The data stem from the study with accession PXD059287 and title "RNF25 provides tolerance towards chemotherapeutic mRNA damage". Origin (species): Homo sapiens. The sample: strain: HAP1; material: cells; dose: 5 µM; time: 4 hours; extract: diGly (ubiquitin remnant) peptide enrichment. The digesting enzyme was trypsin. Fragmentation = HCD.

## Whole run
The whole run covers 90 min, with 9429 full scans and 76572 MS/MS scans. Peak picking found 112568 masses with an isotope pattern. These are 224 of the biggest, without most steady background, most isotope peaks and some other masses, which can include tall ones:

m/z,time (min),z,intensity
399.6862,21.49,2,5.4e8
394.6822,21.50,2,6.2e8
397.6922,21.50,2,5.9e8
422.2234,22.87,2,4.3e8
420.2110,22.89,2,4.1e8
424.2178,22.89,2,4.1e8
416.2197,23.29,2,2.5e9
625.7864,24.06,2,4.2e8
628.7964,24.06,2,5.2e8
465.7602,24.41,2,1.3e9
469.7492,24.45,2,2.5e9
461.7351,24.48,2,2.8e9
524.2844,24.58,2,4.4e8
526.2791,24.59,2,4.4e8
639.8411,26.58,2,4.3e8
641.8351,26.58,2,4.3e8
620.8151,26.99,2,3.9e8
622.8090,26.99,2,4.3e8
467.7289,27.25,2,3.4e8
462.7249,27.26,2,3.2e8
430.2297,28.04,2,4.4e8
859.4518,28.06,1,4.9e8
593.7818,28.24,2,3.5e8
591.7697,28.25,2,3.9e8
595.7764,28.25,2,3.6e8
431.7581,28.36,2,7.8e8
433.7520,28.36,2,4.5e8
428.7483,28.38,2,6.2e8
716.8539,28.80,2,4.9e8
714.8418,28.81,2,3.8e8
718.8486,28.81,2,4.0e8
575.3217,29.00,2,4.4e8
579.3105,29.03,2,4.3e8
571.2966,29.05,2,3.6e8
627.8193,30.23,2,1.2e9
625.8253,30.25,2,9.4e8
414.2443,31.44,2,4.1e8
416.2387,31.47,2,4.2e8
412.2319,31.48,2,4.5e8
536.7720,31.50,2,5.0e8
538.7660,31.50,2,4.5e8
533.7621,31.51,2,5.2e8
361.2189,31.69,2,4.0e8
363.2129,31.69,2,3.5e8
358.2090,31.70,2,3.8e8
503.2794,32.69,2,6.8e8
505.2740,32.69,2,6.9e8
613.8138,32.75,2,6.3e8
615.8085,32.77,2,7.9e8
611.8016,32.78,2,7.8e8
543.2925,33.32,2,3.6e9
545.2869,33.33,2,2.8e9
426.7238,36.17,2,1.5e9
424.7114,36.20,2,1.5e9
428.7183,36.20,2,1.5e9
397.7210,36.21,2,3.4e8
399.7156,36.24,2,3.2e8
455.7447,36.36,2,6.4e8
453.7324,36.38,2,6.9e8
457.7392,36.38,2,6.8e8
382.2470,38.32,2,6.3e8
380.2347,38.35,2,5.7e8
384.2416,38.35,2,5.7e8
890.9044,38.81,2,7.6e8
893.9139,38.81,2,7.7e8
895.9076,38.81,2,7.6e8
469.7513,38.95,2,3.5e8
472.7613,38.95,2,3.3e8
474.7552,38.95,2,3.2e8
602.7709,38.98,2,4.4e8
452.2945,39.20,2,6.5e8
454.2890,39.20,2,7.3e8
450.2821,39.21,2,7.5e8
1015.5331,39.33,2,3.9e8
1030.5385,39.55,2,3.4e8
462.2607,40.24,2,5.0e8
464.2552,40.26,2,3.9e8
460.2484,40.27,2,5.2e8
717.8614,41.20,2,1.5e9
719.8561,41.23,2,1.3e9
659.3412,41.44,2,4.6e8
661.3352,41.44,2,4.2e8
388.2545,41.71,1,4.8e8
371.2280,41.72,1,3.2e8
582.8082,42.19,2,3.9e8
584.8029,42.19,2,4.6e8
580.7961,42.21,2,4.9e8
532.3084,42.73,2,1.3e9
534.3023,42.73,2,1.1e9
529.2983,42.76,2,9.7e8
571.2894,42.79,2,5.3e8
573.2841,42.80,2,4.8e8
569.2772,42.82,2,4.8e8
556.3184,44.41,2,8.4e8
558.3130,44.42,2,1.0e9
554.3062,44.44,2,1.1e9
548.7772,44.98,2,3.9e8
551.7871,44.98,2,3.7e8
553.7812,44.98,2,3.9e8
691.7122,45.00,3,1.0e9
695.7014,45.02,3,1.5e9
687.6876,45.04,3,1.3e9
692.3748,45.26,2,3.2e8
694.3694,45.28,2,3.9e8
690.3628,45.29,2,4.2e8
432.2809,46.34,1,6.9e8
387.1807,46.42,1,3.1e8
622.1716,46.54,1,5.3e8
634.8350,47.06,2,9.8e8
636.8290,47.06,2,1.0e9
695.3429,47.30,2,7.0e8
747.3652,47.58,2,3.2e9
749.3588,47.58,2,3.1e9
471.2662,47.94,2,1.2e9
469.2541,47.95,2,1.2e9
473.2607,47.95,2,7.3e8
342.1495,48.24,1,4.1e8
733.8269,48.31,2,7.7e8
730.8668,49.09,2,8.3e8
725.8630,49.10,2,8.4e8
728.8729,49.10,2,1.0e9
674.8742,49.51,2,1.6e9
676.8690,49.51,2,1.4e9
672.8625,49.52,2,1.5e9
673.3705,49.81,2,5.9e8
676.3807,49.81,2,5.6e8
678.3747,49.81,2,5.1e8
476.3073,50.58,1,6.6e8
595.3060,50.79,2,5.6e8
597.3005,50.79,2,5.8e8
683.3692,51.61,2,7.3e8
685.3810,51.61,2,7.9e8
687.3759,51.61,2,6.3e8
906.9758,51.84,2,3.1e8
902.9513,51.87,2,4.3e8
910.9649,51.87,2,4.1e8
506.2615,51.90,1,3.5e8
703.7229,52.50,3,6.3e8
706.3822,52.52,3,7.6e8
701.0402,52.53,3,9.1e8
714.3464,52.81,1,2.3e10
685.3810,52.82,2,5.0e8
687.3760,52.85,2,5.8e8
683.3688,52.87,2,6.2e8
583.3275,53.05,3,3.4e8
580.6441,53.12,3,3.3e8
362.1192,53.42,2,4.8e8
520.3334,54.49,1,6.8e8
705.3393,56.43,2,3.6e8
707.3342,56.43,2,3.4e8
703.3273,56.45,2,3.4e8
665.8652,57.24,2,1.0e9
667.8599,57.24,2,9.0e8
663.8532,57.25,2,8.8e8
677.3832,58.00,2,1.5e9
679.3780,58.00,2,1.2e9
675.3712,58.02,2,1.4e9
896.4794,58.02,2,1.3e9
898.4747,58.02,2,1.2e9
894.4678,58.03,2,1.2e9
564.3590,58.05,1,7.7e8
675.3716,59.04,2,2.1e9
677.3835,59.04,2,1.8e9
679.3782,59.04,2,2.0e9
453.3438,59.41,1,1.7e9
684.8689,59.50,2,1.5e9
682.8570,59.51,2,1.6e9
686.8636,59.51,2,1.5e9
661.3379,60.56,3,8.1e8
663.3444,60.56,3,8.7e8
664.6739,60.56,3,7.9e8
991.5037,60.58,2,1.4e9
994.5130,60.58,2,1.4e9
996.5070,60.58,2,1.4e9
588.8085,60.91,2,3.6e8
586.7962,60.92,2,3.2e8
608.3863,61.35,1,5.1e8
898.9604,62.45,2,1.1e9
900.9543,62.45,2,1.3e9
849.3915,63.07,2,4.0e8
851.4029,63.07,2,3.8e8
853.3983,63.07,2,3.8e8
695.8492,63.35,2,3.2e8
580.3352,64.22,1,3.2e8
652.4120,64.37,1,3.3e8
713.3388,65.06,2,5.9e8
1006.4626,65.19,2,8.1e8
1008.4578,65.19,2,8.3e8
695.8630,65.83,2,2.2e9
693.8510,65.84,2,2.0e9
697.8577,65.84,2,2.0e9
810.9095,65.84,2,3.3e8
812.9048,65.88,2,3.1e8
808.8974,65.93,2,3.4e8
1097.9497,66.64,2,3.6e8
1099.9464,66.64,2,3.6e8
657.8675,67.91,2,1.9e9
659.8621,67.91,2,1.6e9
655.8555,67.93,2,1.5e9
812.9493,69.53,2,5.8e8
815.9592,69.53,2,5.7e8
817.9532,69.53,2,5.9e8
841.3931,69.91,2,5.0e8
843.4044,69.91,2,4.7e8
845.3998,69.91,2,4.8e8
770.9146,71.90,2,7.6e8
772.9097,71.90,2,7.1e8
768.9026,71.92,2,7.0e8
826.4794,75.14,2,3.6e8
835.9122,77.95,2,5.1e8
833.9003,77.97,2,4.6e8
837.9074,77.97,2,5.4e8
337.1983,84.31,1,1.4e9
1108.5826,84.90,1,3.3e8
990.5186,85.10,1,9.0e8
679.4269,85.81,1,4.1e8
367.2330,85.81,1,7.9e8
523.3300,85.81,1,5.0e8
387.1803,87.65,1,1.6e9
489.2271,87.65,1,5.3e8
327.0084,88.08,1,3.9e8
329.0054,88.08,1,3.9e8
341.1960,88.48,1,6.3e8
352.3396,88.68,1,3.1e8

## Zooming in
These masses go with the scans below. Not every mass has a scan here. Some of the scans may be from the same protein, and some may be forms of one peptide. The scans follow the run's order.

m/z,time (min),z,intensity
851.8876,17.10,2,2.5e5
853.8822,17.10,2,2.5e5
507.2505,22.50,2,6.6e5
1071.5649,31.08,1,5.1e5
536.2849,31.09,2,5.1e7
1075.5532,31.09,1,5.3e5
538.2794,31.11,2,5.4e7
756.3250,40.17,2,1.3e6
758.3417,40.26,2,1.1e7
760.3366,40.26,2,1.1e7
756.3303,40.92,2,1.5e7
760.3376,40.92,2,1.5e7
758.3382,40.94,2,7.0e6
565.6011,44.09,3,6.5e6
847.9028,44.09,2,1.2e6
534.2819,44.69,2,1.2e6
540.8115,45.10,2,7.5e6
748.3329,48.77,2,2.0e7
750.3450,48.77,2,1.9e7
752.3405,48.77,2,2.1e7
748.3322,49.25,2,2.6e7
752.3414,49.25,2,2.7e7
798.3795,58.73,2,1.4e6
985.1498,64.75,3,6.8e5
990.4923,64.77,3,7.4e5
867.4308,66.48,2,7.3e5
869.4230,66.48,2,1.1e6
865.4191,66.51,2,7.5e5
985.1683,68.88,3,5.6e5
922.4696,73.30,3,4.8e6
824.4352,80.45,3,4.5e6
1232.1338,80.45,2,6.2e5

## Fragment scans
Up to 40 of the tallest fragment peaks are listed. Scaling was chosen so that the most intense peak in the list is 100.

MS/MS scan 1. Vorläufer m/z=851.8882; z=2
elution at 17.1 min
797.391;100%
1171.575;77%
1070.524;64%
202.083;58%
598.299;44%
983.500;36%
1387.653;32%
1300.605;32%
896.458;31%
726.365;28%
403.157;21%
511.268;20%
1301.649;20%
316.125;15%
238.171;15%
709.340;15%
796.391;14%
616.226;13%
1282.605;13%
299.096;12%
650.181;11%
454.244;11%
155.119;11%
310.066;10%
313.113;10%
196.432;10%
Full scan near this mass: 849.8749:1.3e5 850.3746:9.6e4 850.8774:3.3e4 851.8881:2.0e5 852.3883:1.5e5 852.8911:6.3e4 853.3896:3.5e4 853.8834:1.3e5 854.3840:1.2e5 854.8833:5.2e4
Sequence: SNNSETSSVAQSGSESK(+4.03)
Certainty: very strong, 99%
Other possibilities: n/a
Assigned peaks: {"b2": 202.083, "y2": 238.171, "b3-NH3": 299.096, "b3": 316.125, "b4": 403.157, "y4": 454.244, "y5": 511.268, "y6": 598.299, "b6-NH3": 616.226, "y7-NH3": 709.340, "y7": 726.365, "y8": 797.391, "y9": 896.458, "y10": 983.500, "y11": 1070.524, "y12": 1171.575, "y13-H2O": 1282.605, "y13": 1300.605, "y14": 1387.653}

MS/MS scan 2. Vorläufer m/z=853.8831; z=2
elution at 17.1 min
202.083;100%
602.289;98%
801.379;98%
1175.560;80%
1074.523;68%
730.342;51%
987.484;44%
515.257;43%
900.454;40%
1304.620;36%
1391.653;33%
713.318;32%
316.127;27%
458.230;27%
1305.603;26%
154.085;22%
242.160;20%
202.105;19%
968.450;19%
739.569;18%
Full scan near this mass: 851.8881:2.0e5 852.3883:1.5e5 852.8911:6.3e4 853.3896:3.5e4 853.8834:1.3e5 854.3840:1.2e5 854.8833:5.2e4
Compared with scan 1, this peptide measures about 3.99 Da heavier. Shared peaks include scan 1's b2 and b3. Moved by the same mass: scan 1's y2 to 242.160, y4 to 458.230, y5 to 515.257, y6 to 602.289, y7 to 730.342.
Sequence: SNNSETSSVAQSGSESK(+8.01)
Certainty: very strong, 99%
Other possibilities: n/a
Assigned peaks: {"b2": 202.083, "y2": 242.160, "b3": 316.127, "y4": 458.230, "y5": 515.257, "y6": 602.289, "y7-NH3": 713.318, "y7": 730.342, "y8": 801.379, "y9": 900.454, "y10": 987.484, "y11": 1074.523, "y12": 1175.560, "y13": 1304.620, "y14": 1391.653}

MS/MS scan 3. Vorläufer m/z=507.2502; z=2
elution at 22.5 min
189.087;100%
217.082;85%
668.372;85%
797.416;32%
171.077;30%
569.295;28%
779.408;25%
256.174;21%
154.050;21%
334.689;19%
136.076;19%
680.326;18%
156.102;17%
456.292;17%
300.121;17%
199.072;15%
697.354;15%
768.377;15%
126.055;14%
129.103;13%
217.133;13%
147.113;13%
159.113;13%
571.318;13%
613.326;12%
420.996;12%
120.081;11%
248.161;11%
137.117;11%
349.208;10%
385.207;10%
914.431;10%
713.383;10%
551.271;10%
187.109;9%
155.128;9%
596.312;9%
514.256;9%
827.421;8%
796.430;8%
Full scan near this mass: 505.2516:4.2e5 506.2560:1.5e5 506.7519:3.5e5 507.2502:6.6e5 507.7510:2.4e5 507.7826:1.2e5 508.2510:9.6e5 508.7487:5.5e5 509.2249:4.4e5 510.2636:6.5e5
Sequence: SEEPDSITK(+8.01)
Certainty: very strong, 99%
Other possibilities: n/a
Assigned peaks: {"y1-H2O": 137.117, "y1": 155.128, "a2": 189.087, "b2-H2O": 199.072, "b2": 217.082, "y2": 256.174, "int. PDS": 300.121, "y6++": 334.689, "y4": 456.292, "int. PDSIT": 514.256, "y5": 571.318, "y6": 668.372, "y7-H2O": 779.408, "y7": 797.416}

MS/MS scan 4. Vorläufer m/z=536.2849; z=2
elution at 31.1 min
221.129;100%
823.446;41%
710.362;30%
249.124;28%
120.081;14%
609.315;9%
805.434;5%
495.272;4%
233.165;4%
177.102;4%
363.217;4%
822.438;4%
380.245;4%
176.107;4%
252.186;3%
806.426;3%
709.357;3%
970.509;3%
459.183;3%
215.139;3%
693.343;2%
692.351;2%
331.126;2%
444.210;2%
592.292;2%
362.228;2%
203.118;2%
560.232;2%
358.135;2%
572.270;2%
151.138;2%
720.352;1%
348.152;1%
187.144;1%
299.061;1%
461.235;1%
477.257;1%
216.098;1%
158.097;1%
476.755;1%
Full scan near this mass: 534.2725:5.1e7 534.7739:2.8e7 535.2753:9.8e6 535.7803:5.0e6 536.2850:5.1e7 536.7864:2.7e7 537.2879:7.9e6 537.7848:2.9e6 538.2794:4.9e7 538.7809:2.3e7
Sequence: TFLTNDQTK(+4.03)
Certainty: very strong, 99%
Other possibilities: n/a
Assigned peaks: {"imm. F": 120.081, "y1": 151.138, "int. LT-CO": 187.144, "int. LT": 215.139, "int. TN": 216.098, "a2": 221.129, "b2": 249.124, "y2": 252.186, "int. TND": 331.126, "int. NDQ": 358.135, "y3-NH3": 363.217, "y3": 380.245, "int. LTND": 444.210, "int. TNDQ": 459.183, "y8-H2O++": 476.755, "y4-H2O": 477.257, "y4": 495.272, "y5-NH3": 592.292, "y5": 609.315, "y6-H2O": 692.351, "y6": 710.362, "y7-H2O": 805.434, "y7-NH3": 806.426, "y7": 823.446, "y8": 970.509}

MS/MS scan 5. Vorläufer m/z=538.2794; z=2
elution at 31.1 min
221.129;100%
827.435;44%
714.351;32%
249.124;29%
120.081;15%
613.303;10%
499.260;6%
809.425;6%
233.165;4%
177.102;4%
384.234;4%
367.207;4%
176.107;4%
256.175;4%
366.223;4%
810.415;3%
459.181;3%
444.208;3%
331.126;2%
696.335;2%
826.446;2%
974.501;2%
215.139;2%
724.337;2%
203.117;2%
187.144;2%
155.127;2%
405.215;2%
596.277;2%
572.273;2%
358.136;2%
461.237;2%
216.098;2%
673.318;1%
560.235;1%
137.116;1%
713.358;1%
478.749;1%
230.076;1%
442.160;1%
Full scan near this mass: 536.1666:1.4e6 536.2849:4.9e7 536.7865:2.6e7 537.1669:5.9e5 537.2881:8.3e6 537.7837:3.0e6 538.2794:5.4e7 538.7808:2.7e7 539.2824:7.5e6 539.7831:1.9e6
Relative to scan 4, this peptide measures about 3.99 Da heavier. Shared peaks include scan 4's b2. Shifted by that mass: scan 4's y1 to 155.127, y2 to 256.175, y3 to 384.234, y4 to 499.260, y5 to 613.303.
Sequence: TFLTNDQTK(+8.01)
Certainty: very strong, 99%
Other possibilities: n/a
Assigned peaks: {"imm. F": 120.081, "y1-H2O": 137.116, "y1": 155.127, "int. LT-CO": 187.144, "int. LT": 215.139, "int. TN": 216.098, "a2": 221.129, "int. ND": 230.076, "b2": 249.124, "y2": 256.175, "int. TND": 331.126, "int. NDQ": 358.136, "y3-H2O": 366.223, "y3-NH3": 367.207, "y3": 384.234, "y7-H2O++": 405.215, "int. LTND": 444.208, "int. TNDQ": 459.181, "y8-H2O++": 478.749, "y4": 499.260, "y5-NH3": 596.277, "y5": 613.303, "y6-H2O": 696.335, "y6": 714.351, "y7-H2O": 809.425, "y7-NH3": 810.415, "y7": 827.435, "y8": 974.501}

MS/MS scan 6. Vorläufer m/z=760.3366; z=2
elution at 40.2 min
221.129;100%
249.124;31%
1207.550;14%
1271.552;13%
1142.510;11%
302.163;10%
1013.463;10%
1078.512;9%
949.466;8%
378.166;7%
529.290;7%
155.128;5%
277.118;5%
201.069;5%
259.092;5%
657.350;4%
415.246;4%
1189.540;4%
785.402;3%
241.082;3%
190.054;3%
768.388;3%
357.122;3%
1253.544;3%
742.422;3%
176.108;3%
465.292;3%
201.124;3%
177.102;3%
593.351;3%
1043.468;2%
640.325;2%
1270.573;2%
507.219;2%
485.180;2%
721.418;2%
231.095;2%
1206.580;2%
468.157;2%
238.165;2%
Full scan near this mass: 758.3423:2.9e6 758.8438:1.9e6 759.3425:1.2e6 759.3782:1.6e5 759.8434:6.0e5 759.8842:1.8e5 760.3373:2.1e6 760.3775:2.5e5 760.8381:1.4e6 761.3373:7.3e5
Sequence: TFEEC[+125.0477]QQNLM[+15.9949]K[+8.0142]
Certainty: strong, 90%
Other possibilities: n/a
Assigned peaks: {"y1": 155.128, "a2": 221.129, "y2-CH4SO": 238.165, "int. EE-H2O": 241.082, "b2": 249.124, "int. EE": 259.092, "int. FE": 277.118, "y2": 302.163, "int. C[+125.0477]Q": 357.122, "b3": 378.166, "y3": 415.246, "y4-CH4SO": 465.292, "int. C[+125.0477]QQ": 485.180, "y4": 529.290, "y5-CH4SO": 593.351, "y5-NH3": 640.325, "y5": 657.350, "y6-NH3": 768.388, "y6": 785.402, "y7-CH4SO": 949.466, "y7": 1013.463, "y8-CH4SO": 1078.512, "y8": 1142.510, "y9-CH4SO": 1207.550, "y9-H2O": 1253.544, "y9": 1271.552}

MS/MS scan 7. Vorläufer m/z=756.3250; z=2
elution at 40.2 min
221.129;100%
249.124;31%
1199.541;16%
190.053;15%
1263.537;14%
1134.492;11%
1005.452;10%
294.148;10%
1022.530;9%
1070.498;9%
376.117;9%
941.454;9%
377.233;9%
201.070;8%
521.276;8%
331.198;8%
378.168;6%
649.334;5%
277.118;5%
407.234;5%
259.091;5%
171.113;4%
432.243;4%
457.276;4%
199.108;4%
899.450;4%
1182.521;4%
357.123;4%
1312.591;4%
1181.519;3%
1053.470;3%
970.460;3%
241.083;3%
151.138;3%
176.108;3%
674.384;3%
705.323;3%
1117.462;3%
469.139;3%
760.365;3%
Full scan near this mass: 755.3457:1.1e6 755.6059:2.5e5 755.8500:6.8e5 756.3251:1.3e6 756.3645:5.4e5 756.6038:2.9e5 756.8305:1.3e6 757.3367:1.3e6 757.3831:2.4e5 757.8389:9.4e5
Relative to scan 6, this peptide measures about 8.02 Da lighter. The peaks in common include that scan's b2 and b3. Moved by the same mass: scan 6's y2 to 294.148, y4 to 521.276, y5 to 649.334, y7 to 1005.452, y8 to 1134.492.
Sequence: TFEEC[+125.0477]QQNLM[+15.9949]K
Certainty: strong, 90%
Other possibilities: n/a
Assigned peaks: {"a2": 221.129, "int. EE-H2O": 241.083, "b2": 249.124, "int. EE": 259.091, "y2-NH3": 277.118, "y2": 294.148, "int. C[+125.0477]Q": 357.123, "b3": 378.168, "y3": 407.234, "y4-CH4SO": 457.276, "y4": 521.276, "y5": 649.334, "y6-NH3": 760.365, "y7-CH4SO": 941.454, "y7": 1005.452, "y8-CH4SO": 1070.498, "y8-NH3": 1117.462, "y8": 1134.492, "y9-CH4SO": 1199.541, "y9": 1263.537}

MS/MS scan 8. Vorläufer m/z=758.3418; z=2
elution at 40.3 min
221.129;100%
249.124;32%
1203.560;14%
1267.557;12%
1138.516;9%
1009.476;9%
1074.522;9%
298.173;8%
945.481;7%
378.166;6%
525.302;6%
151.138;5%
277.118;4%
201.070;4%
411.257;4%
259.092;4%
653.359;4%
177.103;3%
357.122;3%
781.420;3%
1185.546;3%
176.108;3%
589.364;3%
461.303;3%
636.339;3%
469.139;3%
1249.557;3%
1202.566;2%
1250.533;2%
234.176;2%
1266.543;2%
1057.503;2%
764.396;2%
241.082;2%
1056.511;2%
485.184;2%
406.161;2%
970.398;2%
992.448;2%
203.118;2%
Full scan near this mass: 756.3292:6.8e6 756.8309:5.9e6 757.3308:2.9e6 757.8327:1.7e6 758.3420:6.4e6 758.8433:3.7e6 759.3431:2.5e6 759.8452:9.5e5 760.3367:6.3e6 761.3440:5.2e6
Against scan 7, the neutral mass is about 4.03 Da heavier. Recurring here: scan 7's b2 and b3. Moved by the same mass: scan 7's y2 to 298.173, y3 to 411.257, y4 to 525.302, y5 to 653.359, y7 to 1009.476.
Sequence: TFEEC[+125.0477]QQNLM[+15.9949]K[+4.0251]
Certainty: strong, 90%
Other possibilities: n/a
Assigned peaks: {"y1": 151.138, "a2": 221.129, "y2-CH4SO": 234.176, "int. EE-H2O": 241.082, "b2": 249.124, "int. EE": 259.092, "int. FE": 277.118, "y2": 298.173, "int. C[+125.0477]Q": 357.122, "b3": 378.166, "int. FEE": 406.161, "y3": 411.257, "y4-CH4SO": 461.303, "int. C[+125.0477]QQ": 485.184, "y4": 525.302, "y5-CH4SO": 589.364, "y5-NH3": 636.339, "y5": 653.359, "y6-NH3": 764.396, "y6": 781.420, "y7-CH4SO": 945.481, "y7-NH3": 992.448, "y7": 1009.476, "y8-CH4SO": 1074.522, "y8": 1138.516, "y9-CH4SO": 1203.560, "y9-H2O": 1249.557, "y9-NH3": 1250.533, "y9": 1267.557}

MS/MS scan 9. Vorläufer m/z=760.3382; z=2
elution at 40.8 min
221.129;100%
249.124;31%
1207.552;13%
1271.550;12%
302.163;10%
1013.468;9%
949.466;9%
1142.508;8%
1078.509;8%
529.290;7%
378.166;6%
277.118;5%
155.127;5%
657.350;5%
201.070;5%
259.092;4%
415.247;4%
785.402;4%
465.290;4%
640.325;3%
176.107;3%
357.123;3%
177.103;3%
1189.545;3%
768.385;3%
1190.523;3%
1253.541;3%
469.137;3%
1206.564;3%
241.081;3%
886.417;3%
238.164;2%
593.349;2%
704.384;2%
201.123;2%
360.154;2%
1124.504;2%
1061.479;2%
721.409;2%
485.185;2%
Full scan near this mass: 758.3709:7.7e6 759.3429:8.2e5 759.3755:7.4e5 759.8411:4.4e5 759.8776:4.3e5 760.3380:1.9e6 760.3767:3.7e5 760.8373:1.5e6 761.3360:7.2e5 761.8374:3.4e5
Same precursor as scan 6. The peaks in common include that scan's y2, y3, y4, y5, y6, y7, y8 and y9.
Sequence: TFEEC[+125.0477]QQNLM[+15.9949]K[+8.0142]
Certainty: strong, 90%
Other possibilities: n/a
Assigned peaks: {"y1": 155.127, "a2": 221.129, "y2-CH4SO": 238.164, "int. EE-H2O": 241.081, "b2": 249.124, "int. EE": 259.092, "int. FE": 277.118, "y2": 302.163, "int. C[+125.0477]Q": 357.123, "b3-H2O": 360.154, "b3": 378.166, "y3": 415.247, "y4-CH4SO": 465.290, "int. C[+125.0477]QQ": 485.185, "y4": 529.290, "y5-CH4SO": 593.349, "y5-NH3": 640.325, "y5": 657.350, "y6-CH4SO": 721.409, "y6-NH3": 768.385, "y6": 785.402, "y7-CH4SO": 949.466, "y7": 1013.468, "y8-CH4SO": 1078.509, "y8-H2O": 1124.504, "y8": 1142.508, "y9-CH4SO": 1207.552, "y9-H2O": 1253.541, "y9": 1271.550}

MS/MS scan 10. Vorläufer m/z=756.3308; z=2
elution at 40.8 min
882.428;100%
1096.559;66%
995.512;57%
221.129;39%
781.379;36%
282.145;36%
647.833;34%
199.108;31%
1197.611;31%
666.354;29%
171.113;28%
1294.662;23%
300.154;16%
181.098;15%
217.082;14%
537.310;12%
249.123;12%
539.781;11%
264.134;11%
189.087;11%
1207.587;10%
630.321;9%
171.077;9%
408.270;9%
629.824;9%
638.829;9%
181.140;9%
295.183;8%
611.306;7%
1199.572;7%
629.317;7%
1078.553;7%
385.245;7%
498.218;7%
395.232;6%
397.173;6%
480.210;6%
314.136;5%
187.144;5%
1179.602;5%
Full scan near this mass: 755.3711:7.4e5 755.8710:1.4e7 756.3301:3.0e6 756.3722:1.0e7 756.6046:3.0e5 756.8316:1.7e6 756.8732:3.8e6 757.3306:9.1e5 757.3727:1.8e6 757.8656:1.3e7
Sequence: TFEEC[+125.0477]QQNLM[+15.9949]K
Certainty: weak, 60%
Other possibilities: n/a
Assigned peaks: {"a2": 221.129, "b2": 249.123}

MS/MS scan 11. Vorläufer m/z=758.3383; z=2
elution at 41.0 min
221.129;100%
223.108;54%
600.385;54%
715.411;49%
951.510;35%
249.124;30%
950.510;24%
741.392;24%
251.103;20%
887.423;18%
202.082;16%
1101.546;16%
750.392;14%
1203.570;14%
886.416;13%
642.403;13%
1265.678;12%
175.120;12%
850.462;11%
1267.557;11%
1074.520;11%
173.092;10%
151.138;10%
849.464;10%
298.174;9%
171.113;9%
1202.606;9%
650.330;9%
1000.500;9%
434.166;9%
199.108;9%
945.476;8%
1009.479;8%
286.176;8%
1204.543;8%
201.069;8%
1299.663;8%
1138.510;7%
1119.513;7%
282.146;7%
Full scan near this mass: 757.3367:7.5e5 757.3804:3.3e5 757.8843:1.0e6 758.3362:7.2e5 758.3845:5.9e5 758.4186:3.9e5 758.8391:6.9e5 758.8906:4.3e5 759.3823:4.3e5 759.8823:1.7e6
Same precursor as scan 8. Shared peaks include scan 8's b2, y1, y2, y7, y8 and y9.
Sequence: TFEEC[+125.0477]QQNLM[+15.9949]K[+4.0251]
Certainty: weak, 60%
Other possibilities: n/a
Assigned peaks: {"y1": 151.138, "a2": 221.129, "b2": 249.124, "y2": 298.174, "y7-CH4SO": 945.476, "y7": 1009.479, "y8-CH4SO": 1074.520, "y8": 1138.510, "y9-CH4SO": 1203.570, "y9": 1267.557}

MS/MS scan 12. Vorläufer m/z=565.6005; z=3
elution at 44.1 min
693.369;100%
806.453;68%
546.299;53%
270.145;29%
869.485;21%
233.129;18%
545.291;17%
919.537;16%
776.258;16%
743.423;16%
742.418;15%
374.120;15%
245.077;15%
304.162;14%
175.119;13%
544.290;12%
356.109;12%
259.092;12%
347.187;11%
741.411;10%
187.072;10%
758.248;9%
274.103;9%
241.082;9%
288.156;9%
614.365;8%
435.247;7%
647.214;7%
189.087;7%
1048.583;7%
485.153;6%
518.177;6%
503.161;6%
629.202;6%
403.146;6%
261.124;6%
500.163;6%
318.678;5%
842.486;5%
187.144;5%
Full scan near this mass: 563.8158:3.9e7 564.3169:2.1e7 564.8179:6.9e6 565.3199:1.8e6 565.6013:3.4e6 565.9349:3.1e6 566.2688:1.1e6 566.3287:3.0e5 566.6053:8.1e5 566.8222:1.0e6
Sequence: SGEEDEEILFK(+114.04)ER
Certainty: very strong, 99%
Other possibilities: n/a
Assigned peaks: {"y1": 175.119, "int. GE": 187.072, "int. EE-H2O": 241.082, "int. ED": 245.077, "int. EE": 259.092, "b3": 274.103, "y2": 304.162, "y4++": 347.187, "int. EED-H2O": 356.109, "int. EED": 374.120, "b4": 403.146, "b5-H2O": 500.163, "int. EEDE": 503.161, "b5": 518.177, "y3": 546.299, "b6-H2O": 629.202, "b6": 647.214, "y4": 693.369, "b7-H2O": 758.248, "b7": 776.258, "y5": 806.453, "y6": 919.537, "y7": 1048.583}

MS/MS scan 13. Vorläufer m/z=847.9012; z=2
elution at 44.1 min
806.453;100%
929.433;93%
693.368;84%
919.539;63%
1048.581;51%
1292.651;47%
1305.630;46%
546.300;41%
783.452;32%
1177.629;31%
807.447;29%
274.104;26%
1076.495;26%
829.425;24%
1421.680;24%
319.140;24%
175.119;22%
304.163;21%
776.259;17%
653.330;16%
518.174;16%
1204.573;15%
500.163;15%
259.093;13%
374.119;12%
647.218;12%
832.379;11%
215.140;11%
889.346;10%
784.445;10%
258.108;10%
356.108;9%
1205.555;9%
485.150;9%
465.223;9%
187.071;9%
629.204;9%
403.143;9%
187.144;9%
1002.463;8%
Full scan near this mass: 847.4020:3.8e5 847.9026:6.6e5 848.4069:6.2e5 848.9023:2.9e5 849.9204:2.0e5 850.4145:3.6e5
The same neutral mass as scan 12, in a different charge state and at about the same time. The peaks in common include scan 12's b7, y1, y2, y3, y4, y5, y6 and y7.
Sequence: SGEEDEEILFK(+114.04)ER
Certainty: very strong, 99%
Other possibilities: n/a
Assigned peaks: {"y1": 175.119, "int. GE": 187.071, "int. EE": 259.093, "b3": 274.104, "y2": 304.163, "int. EED-H2O": 356.108, "int. EED": 374.119, "b4": 403.143, "b5-H2O": 500.163, "b5": 518.174, "y3": 546.300, "b6-H2O": 629.204, "b6": 647.218, "y4": 693.368, "b7": 776.259, "y5": 806.453, "b8": 889.346, "y6": 919.539, "y7": 1048.581, "y8": 1177.629, "y9": 1292.651}

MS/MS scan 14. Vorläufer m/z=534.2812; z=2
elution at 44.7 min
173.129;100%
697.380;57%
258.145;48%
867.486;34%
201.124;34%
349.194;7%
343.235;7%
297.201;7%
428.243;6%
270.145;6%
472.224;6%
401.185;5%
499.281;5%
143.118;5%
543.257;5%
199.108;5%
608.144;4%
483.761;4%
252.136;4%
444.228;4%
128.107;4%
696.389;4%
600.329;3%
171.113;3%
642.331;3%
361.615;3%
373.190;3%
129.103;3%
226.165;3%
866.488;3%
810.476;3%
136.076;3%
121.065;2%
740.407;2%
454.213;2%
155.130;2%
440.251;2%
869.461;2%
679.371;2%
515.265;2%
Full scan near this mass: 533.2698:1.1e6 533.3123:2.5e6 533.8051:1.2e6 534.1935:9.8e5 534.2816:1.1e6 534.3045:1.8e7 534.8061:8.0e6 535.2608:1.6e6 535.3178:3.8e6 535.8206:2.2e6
Sequence: TPELAEEFK(+4.03)
Certainty: very weak, 30%
Other possibilities: n/a
Assigned peaks: {"a2": 171.113, "b2": 199.108, "y8++": 483.761, "y6": 740.407, "y7": 869.461}

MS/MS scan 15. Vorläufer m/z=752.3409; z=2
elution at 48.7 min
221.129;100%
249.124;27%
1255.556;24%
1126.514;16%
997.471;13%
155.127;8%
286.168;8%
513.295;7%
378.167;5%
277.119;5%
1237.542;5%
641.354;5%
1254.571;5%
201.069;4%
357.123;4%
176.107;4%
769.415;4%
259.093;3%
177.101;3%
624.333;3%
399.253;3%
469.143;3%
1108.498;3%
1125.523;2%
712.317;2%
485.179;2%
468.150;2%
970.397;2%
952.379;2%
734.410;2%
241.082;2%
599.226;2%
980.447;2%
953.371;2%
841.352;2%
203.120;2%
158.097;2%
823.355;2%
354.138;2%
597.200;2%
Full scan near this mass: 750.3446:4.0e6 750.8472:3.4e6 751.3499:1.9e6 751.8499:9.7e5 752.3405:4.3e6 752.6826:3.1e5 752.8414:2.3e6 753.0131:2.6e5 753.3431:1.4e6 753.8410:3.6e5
Against scan 6, this peptide measures about 15.99 Da lighter. The peaks in common include that scan's b2, b3 and y1. Shifted by that mass: that scan's y2 to 286.168, y3 to 399.253, y4 to 513.295, y5 to 641.354, y6 to 769.415.
Sequence: TFEEC[+125.0477]QQNLMK[+8.0142]
Certainty: strong, 90%
Other possibilities: n/a
Assigned peaks: {"y1": 155.127, "a2": 221.129, "int. EE-H2O": 241.082, "b2": 249.124, "int. EE": 259.093, "int. FE": 277.119, "y2": 286.168, "int. C[+125.0477]Q": 357.123, "b3": 378.167, "y3": 399.253, "int. C[+125.0477]QQ": 485.179, "y4": 513.295, "int. C[+125.0477]QQN": 599.226, "y5-NH3": 624.333, "y5": 641.354, "y6": 769.415, "y7-NH3": 980.447, "y7": 997.471, "y8-H2O": 1108.498, "y8": 1126.514, "y9-H2O": 1237.542, "y9": 1255.556}

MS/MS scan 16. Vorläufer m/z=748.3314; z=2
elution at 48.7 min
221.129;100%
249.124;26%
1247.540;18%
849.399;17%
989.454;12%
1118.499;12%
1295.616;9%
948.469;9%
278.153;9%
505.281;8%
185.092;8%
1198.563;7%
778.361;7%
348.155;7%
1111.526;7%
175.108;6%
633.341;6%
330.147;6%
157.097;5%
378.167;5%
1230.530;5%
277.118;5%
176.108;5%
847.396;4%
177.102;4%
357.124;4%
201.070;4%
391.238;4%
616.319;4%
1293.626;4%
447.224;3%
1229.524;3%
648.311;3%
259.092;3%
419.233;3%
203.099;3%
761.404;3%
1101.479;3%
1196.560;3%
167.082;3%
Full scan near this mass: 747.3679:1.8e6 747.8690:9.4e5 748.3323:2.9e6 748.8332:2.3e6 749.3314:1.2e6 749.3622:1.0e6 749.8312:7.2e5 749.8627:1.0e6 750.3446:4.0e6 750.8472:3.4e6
Against scan 15, this peptide measures about 8.02 Da lighter. Recurring here: scan 15's b2 and b3. Moved by the same mass: that scan's y2 to 278.153, y3 to 391.238, y4 to 505.281, y5 to 633.341, y6 to 761.404.
Sequence: TFEEC[+125.0477]QQNLMK
Certainty: strong, 90%
Other possibilities: n/a
Assigned peaks: {"a2": 221.129, "b2": 249.124, "int. EE": 259.092, "int. FE": 277.118, "y2": 278.153, "int. C[+125.0477]Q": 357.124, "b3": 378.167, "y3": 391.238, "y4": 505.281, "y5-NH3": 616.319, "y5": 633.341, "y6": 761.404, "y7": 989.454, "y8-NH3": 1101.479, "y8": 1118.499, "y9-H2O": 1229.524, "y9-H2O iso1": 1230.530, "y9": 1247.540}

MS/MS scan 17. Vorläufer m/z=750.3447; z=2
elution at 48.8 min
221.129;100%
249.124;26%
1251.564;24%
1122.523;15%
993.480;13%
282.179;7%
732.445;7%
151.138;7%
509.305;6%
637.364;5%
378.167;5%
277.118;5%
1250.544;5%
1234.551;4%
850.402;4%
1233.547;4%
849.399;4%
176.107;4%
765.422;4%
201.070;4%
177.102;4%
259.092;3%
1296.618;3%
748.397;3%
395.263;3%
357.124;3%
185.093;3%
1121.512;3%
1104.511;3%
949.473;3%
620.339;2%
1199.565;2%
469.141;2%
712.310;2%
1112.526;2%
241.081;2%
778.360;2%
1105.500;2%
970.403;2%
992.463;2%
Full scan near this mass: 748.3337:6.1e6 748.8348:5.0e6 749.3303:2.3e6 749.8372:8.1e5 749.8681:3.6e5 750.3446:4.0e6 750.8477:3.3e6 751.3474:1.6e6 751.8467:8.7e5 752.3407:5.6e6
Against scan 16, this peptide measures about 4.03 Da heavier. Shared peaks include that scan's b2 and b3. Moved by the same mass: scan 16's y2 to 282.179, y3 to 395.263, y4 to 509.305, y5 to 637.364, y6 to 765.422.
Sequence: TFEEC[+125.0477]QQNLMK[+4.0251]
Certainty: strong, 90%
Other possibilities: n/a
Assigned peaks: {"y1": 151.138, "a2": 221.129, "int. EE-H2O": 241.081, "b2": 249.124, "int. EE": 259.092, "int. FE": 277.118, "y2": 282.179, "int. C[+125.0477]Q": 357.124, "b3": 378.167, "y3": 395.263, "y4": 509.305, "y5-NH3": 620.339, "y5": 637.364, "y6-NH3": 748.397, "y6": 765.422, "y7": 993.480, "y8-H2O": 1104.511, "y8-NH3": 1105.500, "y8": 1122.523, "y9-H2O": 1233.547, "y9-H2O iso1": 1234.551, "y9": 1251.564}

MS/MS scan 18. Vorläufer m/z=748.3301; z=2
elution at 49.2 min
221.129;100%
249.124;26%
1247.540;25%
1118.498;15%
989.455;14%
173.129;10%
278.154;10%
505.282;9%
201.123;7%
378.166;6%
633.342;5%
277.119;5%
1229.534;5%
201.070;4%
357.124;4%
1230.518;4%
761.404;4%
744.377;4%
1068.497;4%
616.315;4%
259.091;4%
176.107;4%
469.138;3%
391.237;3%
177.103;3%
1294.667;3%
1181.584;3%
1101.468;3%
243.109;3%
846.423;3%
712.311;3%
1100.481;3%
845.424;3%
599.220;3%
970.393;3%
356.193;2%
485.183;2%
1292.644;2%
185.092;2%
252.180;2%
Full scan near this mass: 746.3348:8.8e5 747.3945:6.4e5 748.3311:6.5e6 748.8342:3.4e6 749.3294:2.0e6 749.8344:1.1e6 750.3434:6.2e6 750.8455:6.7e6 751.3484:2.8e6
Same precursor as scan 16 and at about the same time. Recurring here: that scan's y2, y3, y4, y5, y6, y7, y8 and y9.
Sequence: TFEEC[+125.0477]QQNLMK
Certainty: strong, 90%
Other possibilities: n/a
Assigned peaks: {"a2": 221.129, "int. QN": 243.109, "b2": 249.124, "int. EE": 259.091, "int. FE": 277.119, "y2": 278.154, "int. QNL": 356.193, "int. C[+125.0477]Q": 357.124, "b3": 378.166, "y3": 391.237, "int. C[+125.0477]QQ": 485.183, "y4": 505.282, "y5-NH3": 616.315, "y5": 633.342, "y6-NH3": 744.377, "y6": 761.404, "y7": 989.455, "y8-H2O": 1100.481, "y8-NH3": 1101.468, "y8": 1118.498, "y9-H2O": 1229.534, "y9-NH3": 1230.518, "y9": 1247.540}

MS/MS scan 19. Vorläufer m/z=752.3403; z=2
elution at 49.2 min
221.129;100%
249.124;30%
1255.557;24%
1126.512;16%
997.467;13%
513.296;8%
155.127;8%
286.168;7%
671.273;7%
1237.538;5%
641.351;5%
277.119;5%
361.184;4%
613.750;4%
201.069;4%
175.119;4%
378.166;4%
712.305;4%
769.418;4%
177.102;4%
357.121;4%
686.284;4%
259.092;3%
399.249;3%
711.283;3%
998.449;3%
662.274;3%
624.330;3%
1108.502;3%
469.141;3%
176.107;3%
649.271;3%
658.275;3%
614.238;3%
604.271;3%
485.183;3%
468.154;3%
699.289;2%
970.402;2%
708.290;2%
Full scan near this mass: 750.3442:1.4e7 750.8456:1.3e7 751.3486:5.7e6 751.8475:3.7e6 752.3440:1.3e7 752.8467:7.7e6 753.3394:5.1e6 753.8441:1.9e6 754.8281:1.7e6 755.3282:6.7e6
The same precursor as scan 15. Shared peaks include that scan's y2, y3, y4, y5, y6, y7, y8 and y9.
Sequence: TFEEC[+125.0477]QQNLMK[+8.0142]
Certainty: strong, 90%
Other possibilities: n/a
Assigned peaks: {"y1": 155.127, "a2": 221.129, "b2": 249.124, "int. EE": 259.092, "int. FE": 277.119, "y2": 286.168, "int. C[+125.0477]Q": 357.121, "b3": 378.166, "y3": 399.249, "int. C[+125.0477]QQ": 485.183, "y4": 513.296, "y5-NH3": 624.330, "y5": 641.351, "y6": 769.418, "y7": 997.467, "y8-H2O": 1108.502, "y8": 1126.512, "y9-H2O": 1237.538, "y9": 1255.557}

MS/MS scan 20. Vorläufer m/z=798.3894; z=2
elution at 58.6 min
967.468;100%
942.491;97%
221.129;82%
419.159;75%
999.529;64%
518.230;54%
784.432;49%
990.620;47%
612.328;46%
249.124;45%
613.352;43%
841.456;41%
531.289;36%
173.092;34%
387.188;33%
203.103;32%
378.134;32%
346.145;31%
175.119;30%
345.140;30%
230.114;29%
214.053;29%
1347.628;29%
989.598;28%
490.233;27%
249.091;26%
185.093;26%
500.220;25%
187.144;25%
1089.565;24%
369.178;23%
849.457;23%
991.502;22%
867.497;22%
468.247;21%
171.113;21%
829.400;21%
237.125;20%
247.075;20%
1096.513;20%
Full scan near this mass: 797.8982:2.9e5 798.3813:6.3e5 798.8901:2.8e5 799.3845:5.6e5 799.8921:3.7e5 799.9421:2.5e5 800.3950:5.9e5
Sequence: SGLELEPEEPPGWR
Certainty: strong, 90%
Other possibilities: n/a
Assigned peaks: {"y1": 175.119, "b4-H2O": 369.178, "b4": 387.188, "y5": 612.328, "y8": 967.468, "y9": 1096.513}

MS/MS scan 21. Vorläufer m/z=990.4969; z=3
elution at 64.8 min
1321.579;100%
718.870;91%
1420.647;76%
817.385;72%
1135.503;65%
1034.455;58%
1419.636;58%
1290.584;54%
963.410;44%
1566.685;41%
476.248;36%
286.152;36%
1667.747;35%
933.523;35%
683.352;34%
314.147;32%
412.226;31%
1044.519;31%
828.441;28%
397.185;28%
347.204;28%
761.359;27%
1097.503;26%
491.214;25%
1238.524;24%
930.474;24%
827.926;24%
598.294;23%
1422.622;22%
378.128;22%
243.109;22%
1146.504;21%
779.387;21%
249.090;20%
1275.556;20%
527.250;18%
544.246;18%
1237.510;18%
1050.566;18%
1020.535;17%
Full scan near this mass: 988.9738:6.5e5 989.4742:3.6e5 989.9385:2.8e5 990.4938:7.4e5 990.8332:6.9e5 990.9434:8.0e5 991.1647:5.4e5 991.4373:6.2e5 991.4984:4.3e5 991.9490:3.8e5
Sequence: TM(+15.99)ELK(+8.01)PLNVSNNALVWTASDYADGEAK(+8.01)
Certainty: very strong, 99%
Other possibilities: n/a
Assigned peaks: {"b2": 249.090, "b3": 378.128, "y4": 412.226, "b8++": 476.248, "b4": 491.214, "y5": 527.250, "y6": 598.294, "b12++": 683.352, "b13++": 718.870, "y7": 761.359, "y9": 963.410, "y10": 1034.455, "b9": 1050.566, "y11": 1135.503, "y12": 1321.579, "y13": 1420.647}

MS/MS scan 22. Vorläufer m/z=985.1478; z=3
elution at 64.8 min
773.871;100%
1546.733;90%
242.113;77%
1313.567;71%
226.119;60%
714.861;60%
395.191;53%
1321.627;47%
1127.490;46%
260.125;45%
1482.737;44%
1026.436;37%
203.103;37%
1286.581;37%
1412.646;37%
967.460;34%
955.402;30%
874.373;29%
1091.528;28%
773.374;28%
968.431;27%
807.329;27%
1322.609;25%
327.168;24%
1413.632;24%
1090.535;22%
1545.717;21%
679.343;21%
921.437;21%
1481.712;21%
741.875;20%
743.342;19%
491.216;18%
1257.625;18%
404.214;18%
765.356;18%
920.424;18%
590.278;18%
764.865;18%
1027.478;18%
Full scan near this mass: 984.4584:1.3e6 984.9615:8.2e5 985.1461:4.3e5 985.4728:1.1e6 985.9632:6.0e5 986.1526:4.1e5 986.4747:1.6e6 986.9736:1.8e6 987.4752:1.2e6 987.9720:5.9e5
Sequence: TM(+15.99)ELKPLNVSNNALVWTASDYADGEAK
Certainty: strong, 90%
Other possibilities: n/a
Assigned peaks: {"y5++": 260.125, "y4": 404.214, "b4": 491.216, "y6": 590.278, "b12++": 679.343, "b13++": 714.861, "y9": 955.402, "y10": 1026.436, "y11": 1127.490, "y12": 1313.567, "y13": 1412.646}

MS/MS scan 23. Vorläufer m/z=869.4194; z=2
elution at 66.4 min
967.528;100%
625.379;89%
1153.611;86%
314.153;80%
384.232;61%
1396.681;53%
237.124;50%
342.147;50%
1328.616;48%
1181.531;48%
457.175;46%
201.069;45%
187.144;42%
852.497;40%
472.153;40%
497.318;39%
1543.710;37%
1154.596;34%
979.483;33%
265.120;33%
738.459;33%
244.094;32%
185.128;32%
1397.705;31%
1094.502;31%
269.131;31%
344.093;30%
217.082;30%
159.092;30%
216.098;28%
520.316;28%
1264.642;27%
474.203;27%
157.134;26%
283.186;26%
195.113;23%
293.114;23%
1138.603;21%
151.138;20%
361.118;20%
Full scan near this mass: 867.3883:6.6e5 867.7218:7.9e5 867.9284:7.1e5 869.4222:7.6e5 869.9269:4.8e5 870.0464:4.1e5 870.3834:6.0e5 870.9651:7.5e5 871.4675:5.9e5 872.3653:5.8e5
Sequence: IC[+125.0477]DQWDNLGALTQK[+8.0142]
Certainty: strong, 90%
Other possibilities: n/a
Assigned peaks: {"int. AL-CO": 157.134, "imm. W": 159.092, "int. AL": 185.128, "int. DQ-CO": 216.098, "int. DQ": 244.094, "y2": 283.186, "a2": 314.153, "b2": 342.147, "int. C[+125.0477]D": 344.093, "y3": 384.232, "b3": 457.175, "y4": 497.318, "y6": 625.379, "y7": 738.459, "y8": 852.497, "y9": 967.528, "y10": 1153.611, "y11-NH3": 1264.642, "y12": 1396.681}

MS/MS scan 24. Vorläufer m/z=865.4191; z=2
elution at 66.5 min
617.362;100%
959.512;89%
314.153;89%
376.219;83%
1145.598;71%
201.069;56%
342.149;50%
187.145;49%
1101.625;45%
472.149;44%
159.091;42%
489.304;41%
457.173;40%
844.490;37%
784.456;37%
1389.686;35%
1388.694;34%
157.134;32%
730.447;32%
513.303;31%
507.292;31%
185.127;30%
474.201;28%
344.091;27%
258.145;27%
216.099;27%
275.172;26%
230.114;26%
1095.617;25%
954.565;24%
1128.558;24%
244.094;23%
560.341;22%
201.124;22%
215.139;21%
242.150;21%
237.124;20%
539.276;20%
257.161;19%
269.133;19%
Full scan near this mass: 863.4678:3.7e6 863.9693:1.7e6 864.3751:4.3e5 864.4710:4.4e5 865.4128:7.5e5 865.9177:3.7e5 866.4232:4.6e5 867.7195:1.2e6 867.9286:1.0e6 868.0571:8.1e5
Relative to scan 23, the neutral mass is about 8.00 Da lighter. The peaks in common include that scan's b2 and b3. Moved by the same mass: that scan's y7 to 730.447, y8 to 844.490, y9 to 959.512, y10 to 1145.598, y12 to 1388.694.
Sequence: IC[+125.0477]DQWDNLGALTQK
Certainty: strong, 90%
Other possibilities: n/a
Assigned peaks: {"int. AL-CO": 157.134, "imm. W": 159.091, "int. AL": 185.127, "int. LT-CO": 187.145, "int. LT": 215.139, "int. DQ-CO": 216.099, "int. TQ": 230.114, "int. LGA": 242.150, "int. DQ": 244.094, "y2-H2O": 257.161, "y2-NH3": 258.145, "y2": 275.172, "a2": 314.153, "b2": 342.149, "int. C[+125.0477]D": 344.091, "y3": 376.219, "b3": 457.173, "int. C[+125.0477]DQ": 472.149, "y4": 489.304, "y5": 560.341, "y6": 617.362, "y7": 730.447, "y8": 844.490, "y9": 959.512, "y10": 1145.598, "y12": 1388.694, "y12 iso1": 1389.686}

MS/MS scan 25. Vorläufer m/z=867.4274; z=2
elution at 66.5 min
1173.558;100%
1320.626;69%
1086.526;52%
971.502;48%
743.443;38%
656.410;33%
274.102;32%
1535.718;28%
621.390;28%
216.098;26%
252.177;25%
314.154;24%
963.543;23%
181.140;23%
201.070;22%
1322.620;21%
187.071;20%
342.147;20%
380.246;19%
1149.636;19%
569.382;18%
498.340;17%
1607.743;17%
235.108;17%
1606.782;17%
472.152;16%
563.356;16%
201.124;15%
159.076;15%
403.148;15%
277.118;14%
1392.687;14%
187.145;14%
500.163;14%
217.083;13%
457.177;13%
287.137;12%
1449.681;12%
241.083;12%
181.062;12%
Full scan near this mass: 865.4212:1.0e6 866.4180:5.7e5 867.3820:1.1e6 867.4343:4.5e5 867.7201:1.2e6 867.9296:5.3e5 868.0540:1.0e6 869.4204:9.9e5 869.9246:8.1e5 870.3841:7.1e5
Against scan 24, this peptide measures about 4.02 Da heavier. The peaks in common include that scan's b2 and b3. Moved by the same mass: that scan's y3 to 380.246, y6 to 621.390, y9 to 963.543, y10 to 1149.636.
Sequence: IC[+125.0477]DQWDNLGALTQK[+4.0251]
Certainty: strong, 85%
Other possibilities: n/a
Assigned peaks: {"a2": 314.154, "b2": 342.147, "y3": 380.246, "b3": 457.177, "y6": 621.390, "y9": 963.543, "y10": 1149.636}

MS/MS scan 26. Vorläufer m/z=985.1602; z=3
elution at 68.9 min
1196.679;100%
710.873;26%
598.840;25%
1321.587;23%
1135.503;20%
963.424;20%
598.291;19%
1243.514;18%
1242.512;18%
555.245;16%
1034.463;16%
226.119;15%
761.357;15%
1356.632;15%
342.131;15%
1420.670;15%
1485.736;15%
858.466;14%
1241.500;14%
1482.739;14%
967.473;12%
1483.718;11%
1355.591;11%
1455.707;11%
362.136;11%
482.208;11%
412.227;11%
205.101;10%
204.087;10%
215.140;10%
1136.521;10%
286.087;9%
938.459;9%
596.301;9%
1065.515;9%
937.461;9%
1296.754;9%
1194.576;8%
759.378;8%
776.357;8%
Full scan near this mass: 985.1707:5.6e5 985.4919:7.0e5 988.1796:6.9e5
Compared with scan 21, this peptide measures about 16.01 Da lighter. Recurring here: that scan's y4, y6, y7, y9, y10, y11, y12 and y13. Moved by the same mass, divided by the ion's charge: scan 21's b13++ to 710.873.
Sequence: TMELK(+8.01)PLNVSNNALVWTASDYADGEAK(+8.01)
Certainty: strong, 90%
Other possibilities: n/a
Assigned peaks: {"a2": 205.101, "b3": 362.136, "y4": 412.227, "y9++": 482.208, "y6": 598.291, "b13++": 710.873, "y7": 761.357, "y9": 963.424, "y10": 1034.463, "y11": 1135.503, "y12": 1321.587, "y13": 1420.670}

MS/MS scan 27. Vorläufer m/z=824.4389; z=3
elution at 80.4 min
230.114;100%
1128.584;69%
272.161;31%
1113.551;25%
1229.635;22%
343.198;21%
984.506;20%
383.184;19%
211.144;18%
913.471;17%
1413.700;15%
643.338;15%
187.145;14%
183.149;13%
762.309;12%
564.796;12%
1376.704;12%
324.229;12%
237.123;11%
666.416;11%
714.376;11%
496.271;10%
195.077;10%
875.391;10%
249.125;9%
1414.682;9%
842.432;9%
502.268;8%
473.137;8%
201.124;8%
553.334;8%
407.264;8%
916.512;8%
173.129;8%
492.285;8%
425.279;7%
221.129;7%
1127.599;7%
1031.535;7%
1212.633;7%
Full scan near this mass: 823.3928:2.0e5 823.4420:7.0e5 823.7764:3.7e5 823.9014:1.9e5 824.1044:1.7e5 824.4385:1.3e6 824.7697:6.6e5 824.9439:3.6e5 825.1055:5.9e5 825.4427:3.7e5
Sequence: TQIPILTYQGGSVEAAQAFLC[+125.0477]K[+8.0142]
Certainty: strong, 90%
Other possibilities: n/a
Assigned peaks: {"int. IP-CO": 183.149, "int. IP": 211.144, "b2": 230.114, "int. IPI": 324.229, "b3": 343.198, "y2": 383.184, "int. PILT": 425.279, "y3": 496.271, "b5": 553.334, "y4": 643.338, "b6": 666.416, "y5": 714.376, "y6": 842.432, "y7": 913.471, "y8": 984.506, "y9": 1113.551, "y10": 1212.633, "y13": 1413.700}

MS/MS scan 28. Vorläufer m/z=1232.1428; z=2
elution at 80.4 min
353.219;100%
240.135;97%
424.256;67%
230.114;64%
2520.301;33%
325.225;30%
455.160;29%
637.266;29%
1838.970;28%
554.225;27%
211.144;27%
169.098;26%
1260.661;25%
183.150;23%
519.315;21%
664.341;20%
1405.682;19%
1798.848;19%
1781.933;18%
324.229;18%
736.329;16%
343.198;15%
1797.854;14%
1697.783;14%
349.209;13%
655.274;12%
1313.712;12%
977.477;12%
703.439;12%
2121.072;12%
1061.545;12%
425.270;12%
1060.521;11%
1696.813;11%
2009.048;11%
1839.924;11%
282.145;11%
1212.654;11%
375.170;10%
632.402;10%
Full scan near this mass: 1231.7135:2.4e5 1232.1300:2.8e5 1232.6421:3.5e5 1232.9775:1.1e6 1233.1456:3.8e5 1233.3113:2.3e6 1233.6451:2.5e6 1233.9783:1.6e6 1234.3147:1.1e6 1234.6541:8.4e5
Relative to scan 27, the neutral mass is about 8.02 Da lighter. The peaks in common include that scan's b2 and b3. Moved by the same mass: scan 27's y2 to 375.170, y13 to 1405.682.
Sequence: TQIPILTYQGGSVEAAQAFLC[+125.0477]K
Certainty: strong, 90%
Other possibilities: n/a
Assigned peaks: {"b2": 230.114, "b3": 343.198, "y2": 375.170, "y13": 1405.682, "y15": 1696.813, "y16": 1797.854, "y16 iso1": 1798.848, "y19": 2121.072}

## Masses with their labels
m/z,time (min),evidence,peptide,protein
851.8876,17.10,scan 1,SNNSETSSVAQSGSESK(+4.03),RANBP2 (or a close relative)
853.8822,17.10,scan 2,SNNSETSSVAQSGSESK(+8.01),RANBP2 (or a close relative)
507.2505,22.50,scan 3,SEEPDSITK(+8.01),RANBP2
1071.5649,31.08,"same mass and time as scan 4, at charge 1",TFLTNDQTK(+4.03),RANBP2 (or a close relative)
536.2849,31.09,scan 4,TFLTNDQTK(+4.03),RANBP2 (or a close relative)
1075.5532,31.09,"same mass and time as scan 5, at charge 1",TFLTNDQTK(+8.01),RANBP2 (or a close relative)
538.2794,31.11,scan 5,TFLTNDQTK(+8.01),RANBP2 (or a close relative)
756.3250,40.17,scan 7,TFEEC[+125.0477]QQNLM[+15.9949]K,RANBP2
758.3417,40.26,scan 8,TFEEC[+125.0477]QQNLM[+15.9949]K[+4.0251],RANBP2
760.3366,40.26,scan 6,TFEEC[+125.0477]QQNLM[+15.9949]K[+8.0142],RANBP2
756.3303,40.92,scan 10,TFEEC[+125.0477]QQNLM[+15.9949]K (uncertain),"RANBP2, if the peptide is right"
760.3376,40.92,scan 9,TFEEC[+125.0477]QQNLM[+15.9949]K[+8.0142],RANBP2
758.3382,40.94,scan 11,TFEEC[+125.0477]QQNLM[+15.9949]K[+4.0251] (uncertain),"RANBP2, if the peptide is right"
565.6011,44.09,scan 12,SGEEDEEILFK(+114.04)ER,RANBP2
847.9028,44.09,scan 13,SGEEDEEILFK(+114.04)ER,RANBP2
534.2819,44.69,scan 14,TPELAEEFK(+4.03) (only a guess),"RANBP2 (or a close relative), if the peptide is right"
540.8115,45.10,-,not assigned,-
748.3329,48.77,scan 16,TFEEC[+125.0477]QQNLMK,RANBP2
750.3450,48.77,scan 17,TFEEC[+125.0477]QQNLMK[+4.0251],RANBP2
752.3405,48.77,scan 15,TFEEC[+125.0477]QQNLMK[+8.0142],RANBP2
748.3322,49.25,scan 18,TFEEC[+125.0477]QQNLMK,RANBP2
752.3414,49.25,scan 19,TFEEC[+125.0477]QQNLMK[+8.0142],RANBP2
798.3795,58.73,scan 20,SGLELEPEEPPGWR,-
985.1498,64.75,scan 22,TM(+15.99)ELKPLNVSNNALVWTASDYADGEAK,RANBP2
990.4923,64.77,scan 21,TM(+15.99)ELK(+8.01)PLNVSNNALVWTASDYADGEAK(+8.01),RANBP2
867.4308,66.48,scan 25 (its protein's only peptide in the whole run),IC[+125.0477]DQWDNLGALTQK[+4.0251],ACTN1 (rests on one peptide)
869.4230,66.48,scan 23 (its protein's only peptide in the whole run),IC[+125.0477]DQWDNLGALTQK[+8.0142],ACTN1 (rests on one peptide)
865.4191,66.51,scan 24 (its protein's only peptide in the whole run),IC[+125.0477]DQWDNLGALTQK,ACTN1 (rests on one peptide)
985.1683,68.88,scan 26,TMELK(+8.01)PLNVSNNALVWTASDYADGEAK(+8.01),RANBP2
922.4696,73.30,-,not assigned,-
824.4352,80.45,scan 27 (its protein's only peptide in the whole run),TQIPILTYQGGSVEAAQAFLC[+125.0477]K[+8.0142],DGLUCY (rests on one peptide)
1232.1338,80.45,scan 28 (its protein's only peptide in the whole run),TQIPILTYQGGSVEAAQAFLC[+125.0477]K,DGLUCY (rests on one peptide)

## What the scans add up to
- Scans 1, 2, 3, 4, 5, 6, 7, 8, 9, 12, 13, 15, 16, 17, 18, 19, 21, 22 and 26: 6 peptides of E3 SUMO-protein ligase RanBP2 (RANBP2, P49792). These scans cover residues 2182-2190, 2555-2571, 2793-2801, 2925-2937, 2990-3016 and 3036-3046 of its 3224 residues. 2 of the peptides could also come from a close relative. Scans 10, 11 and 14 may belong here too.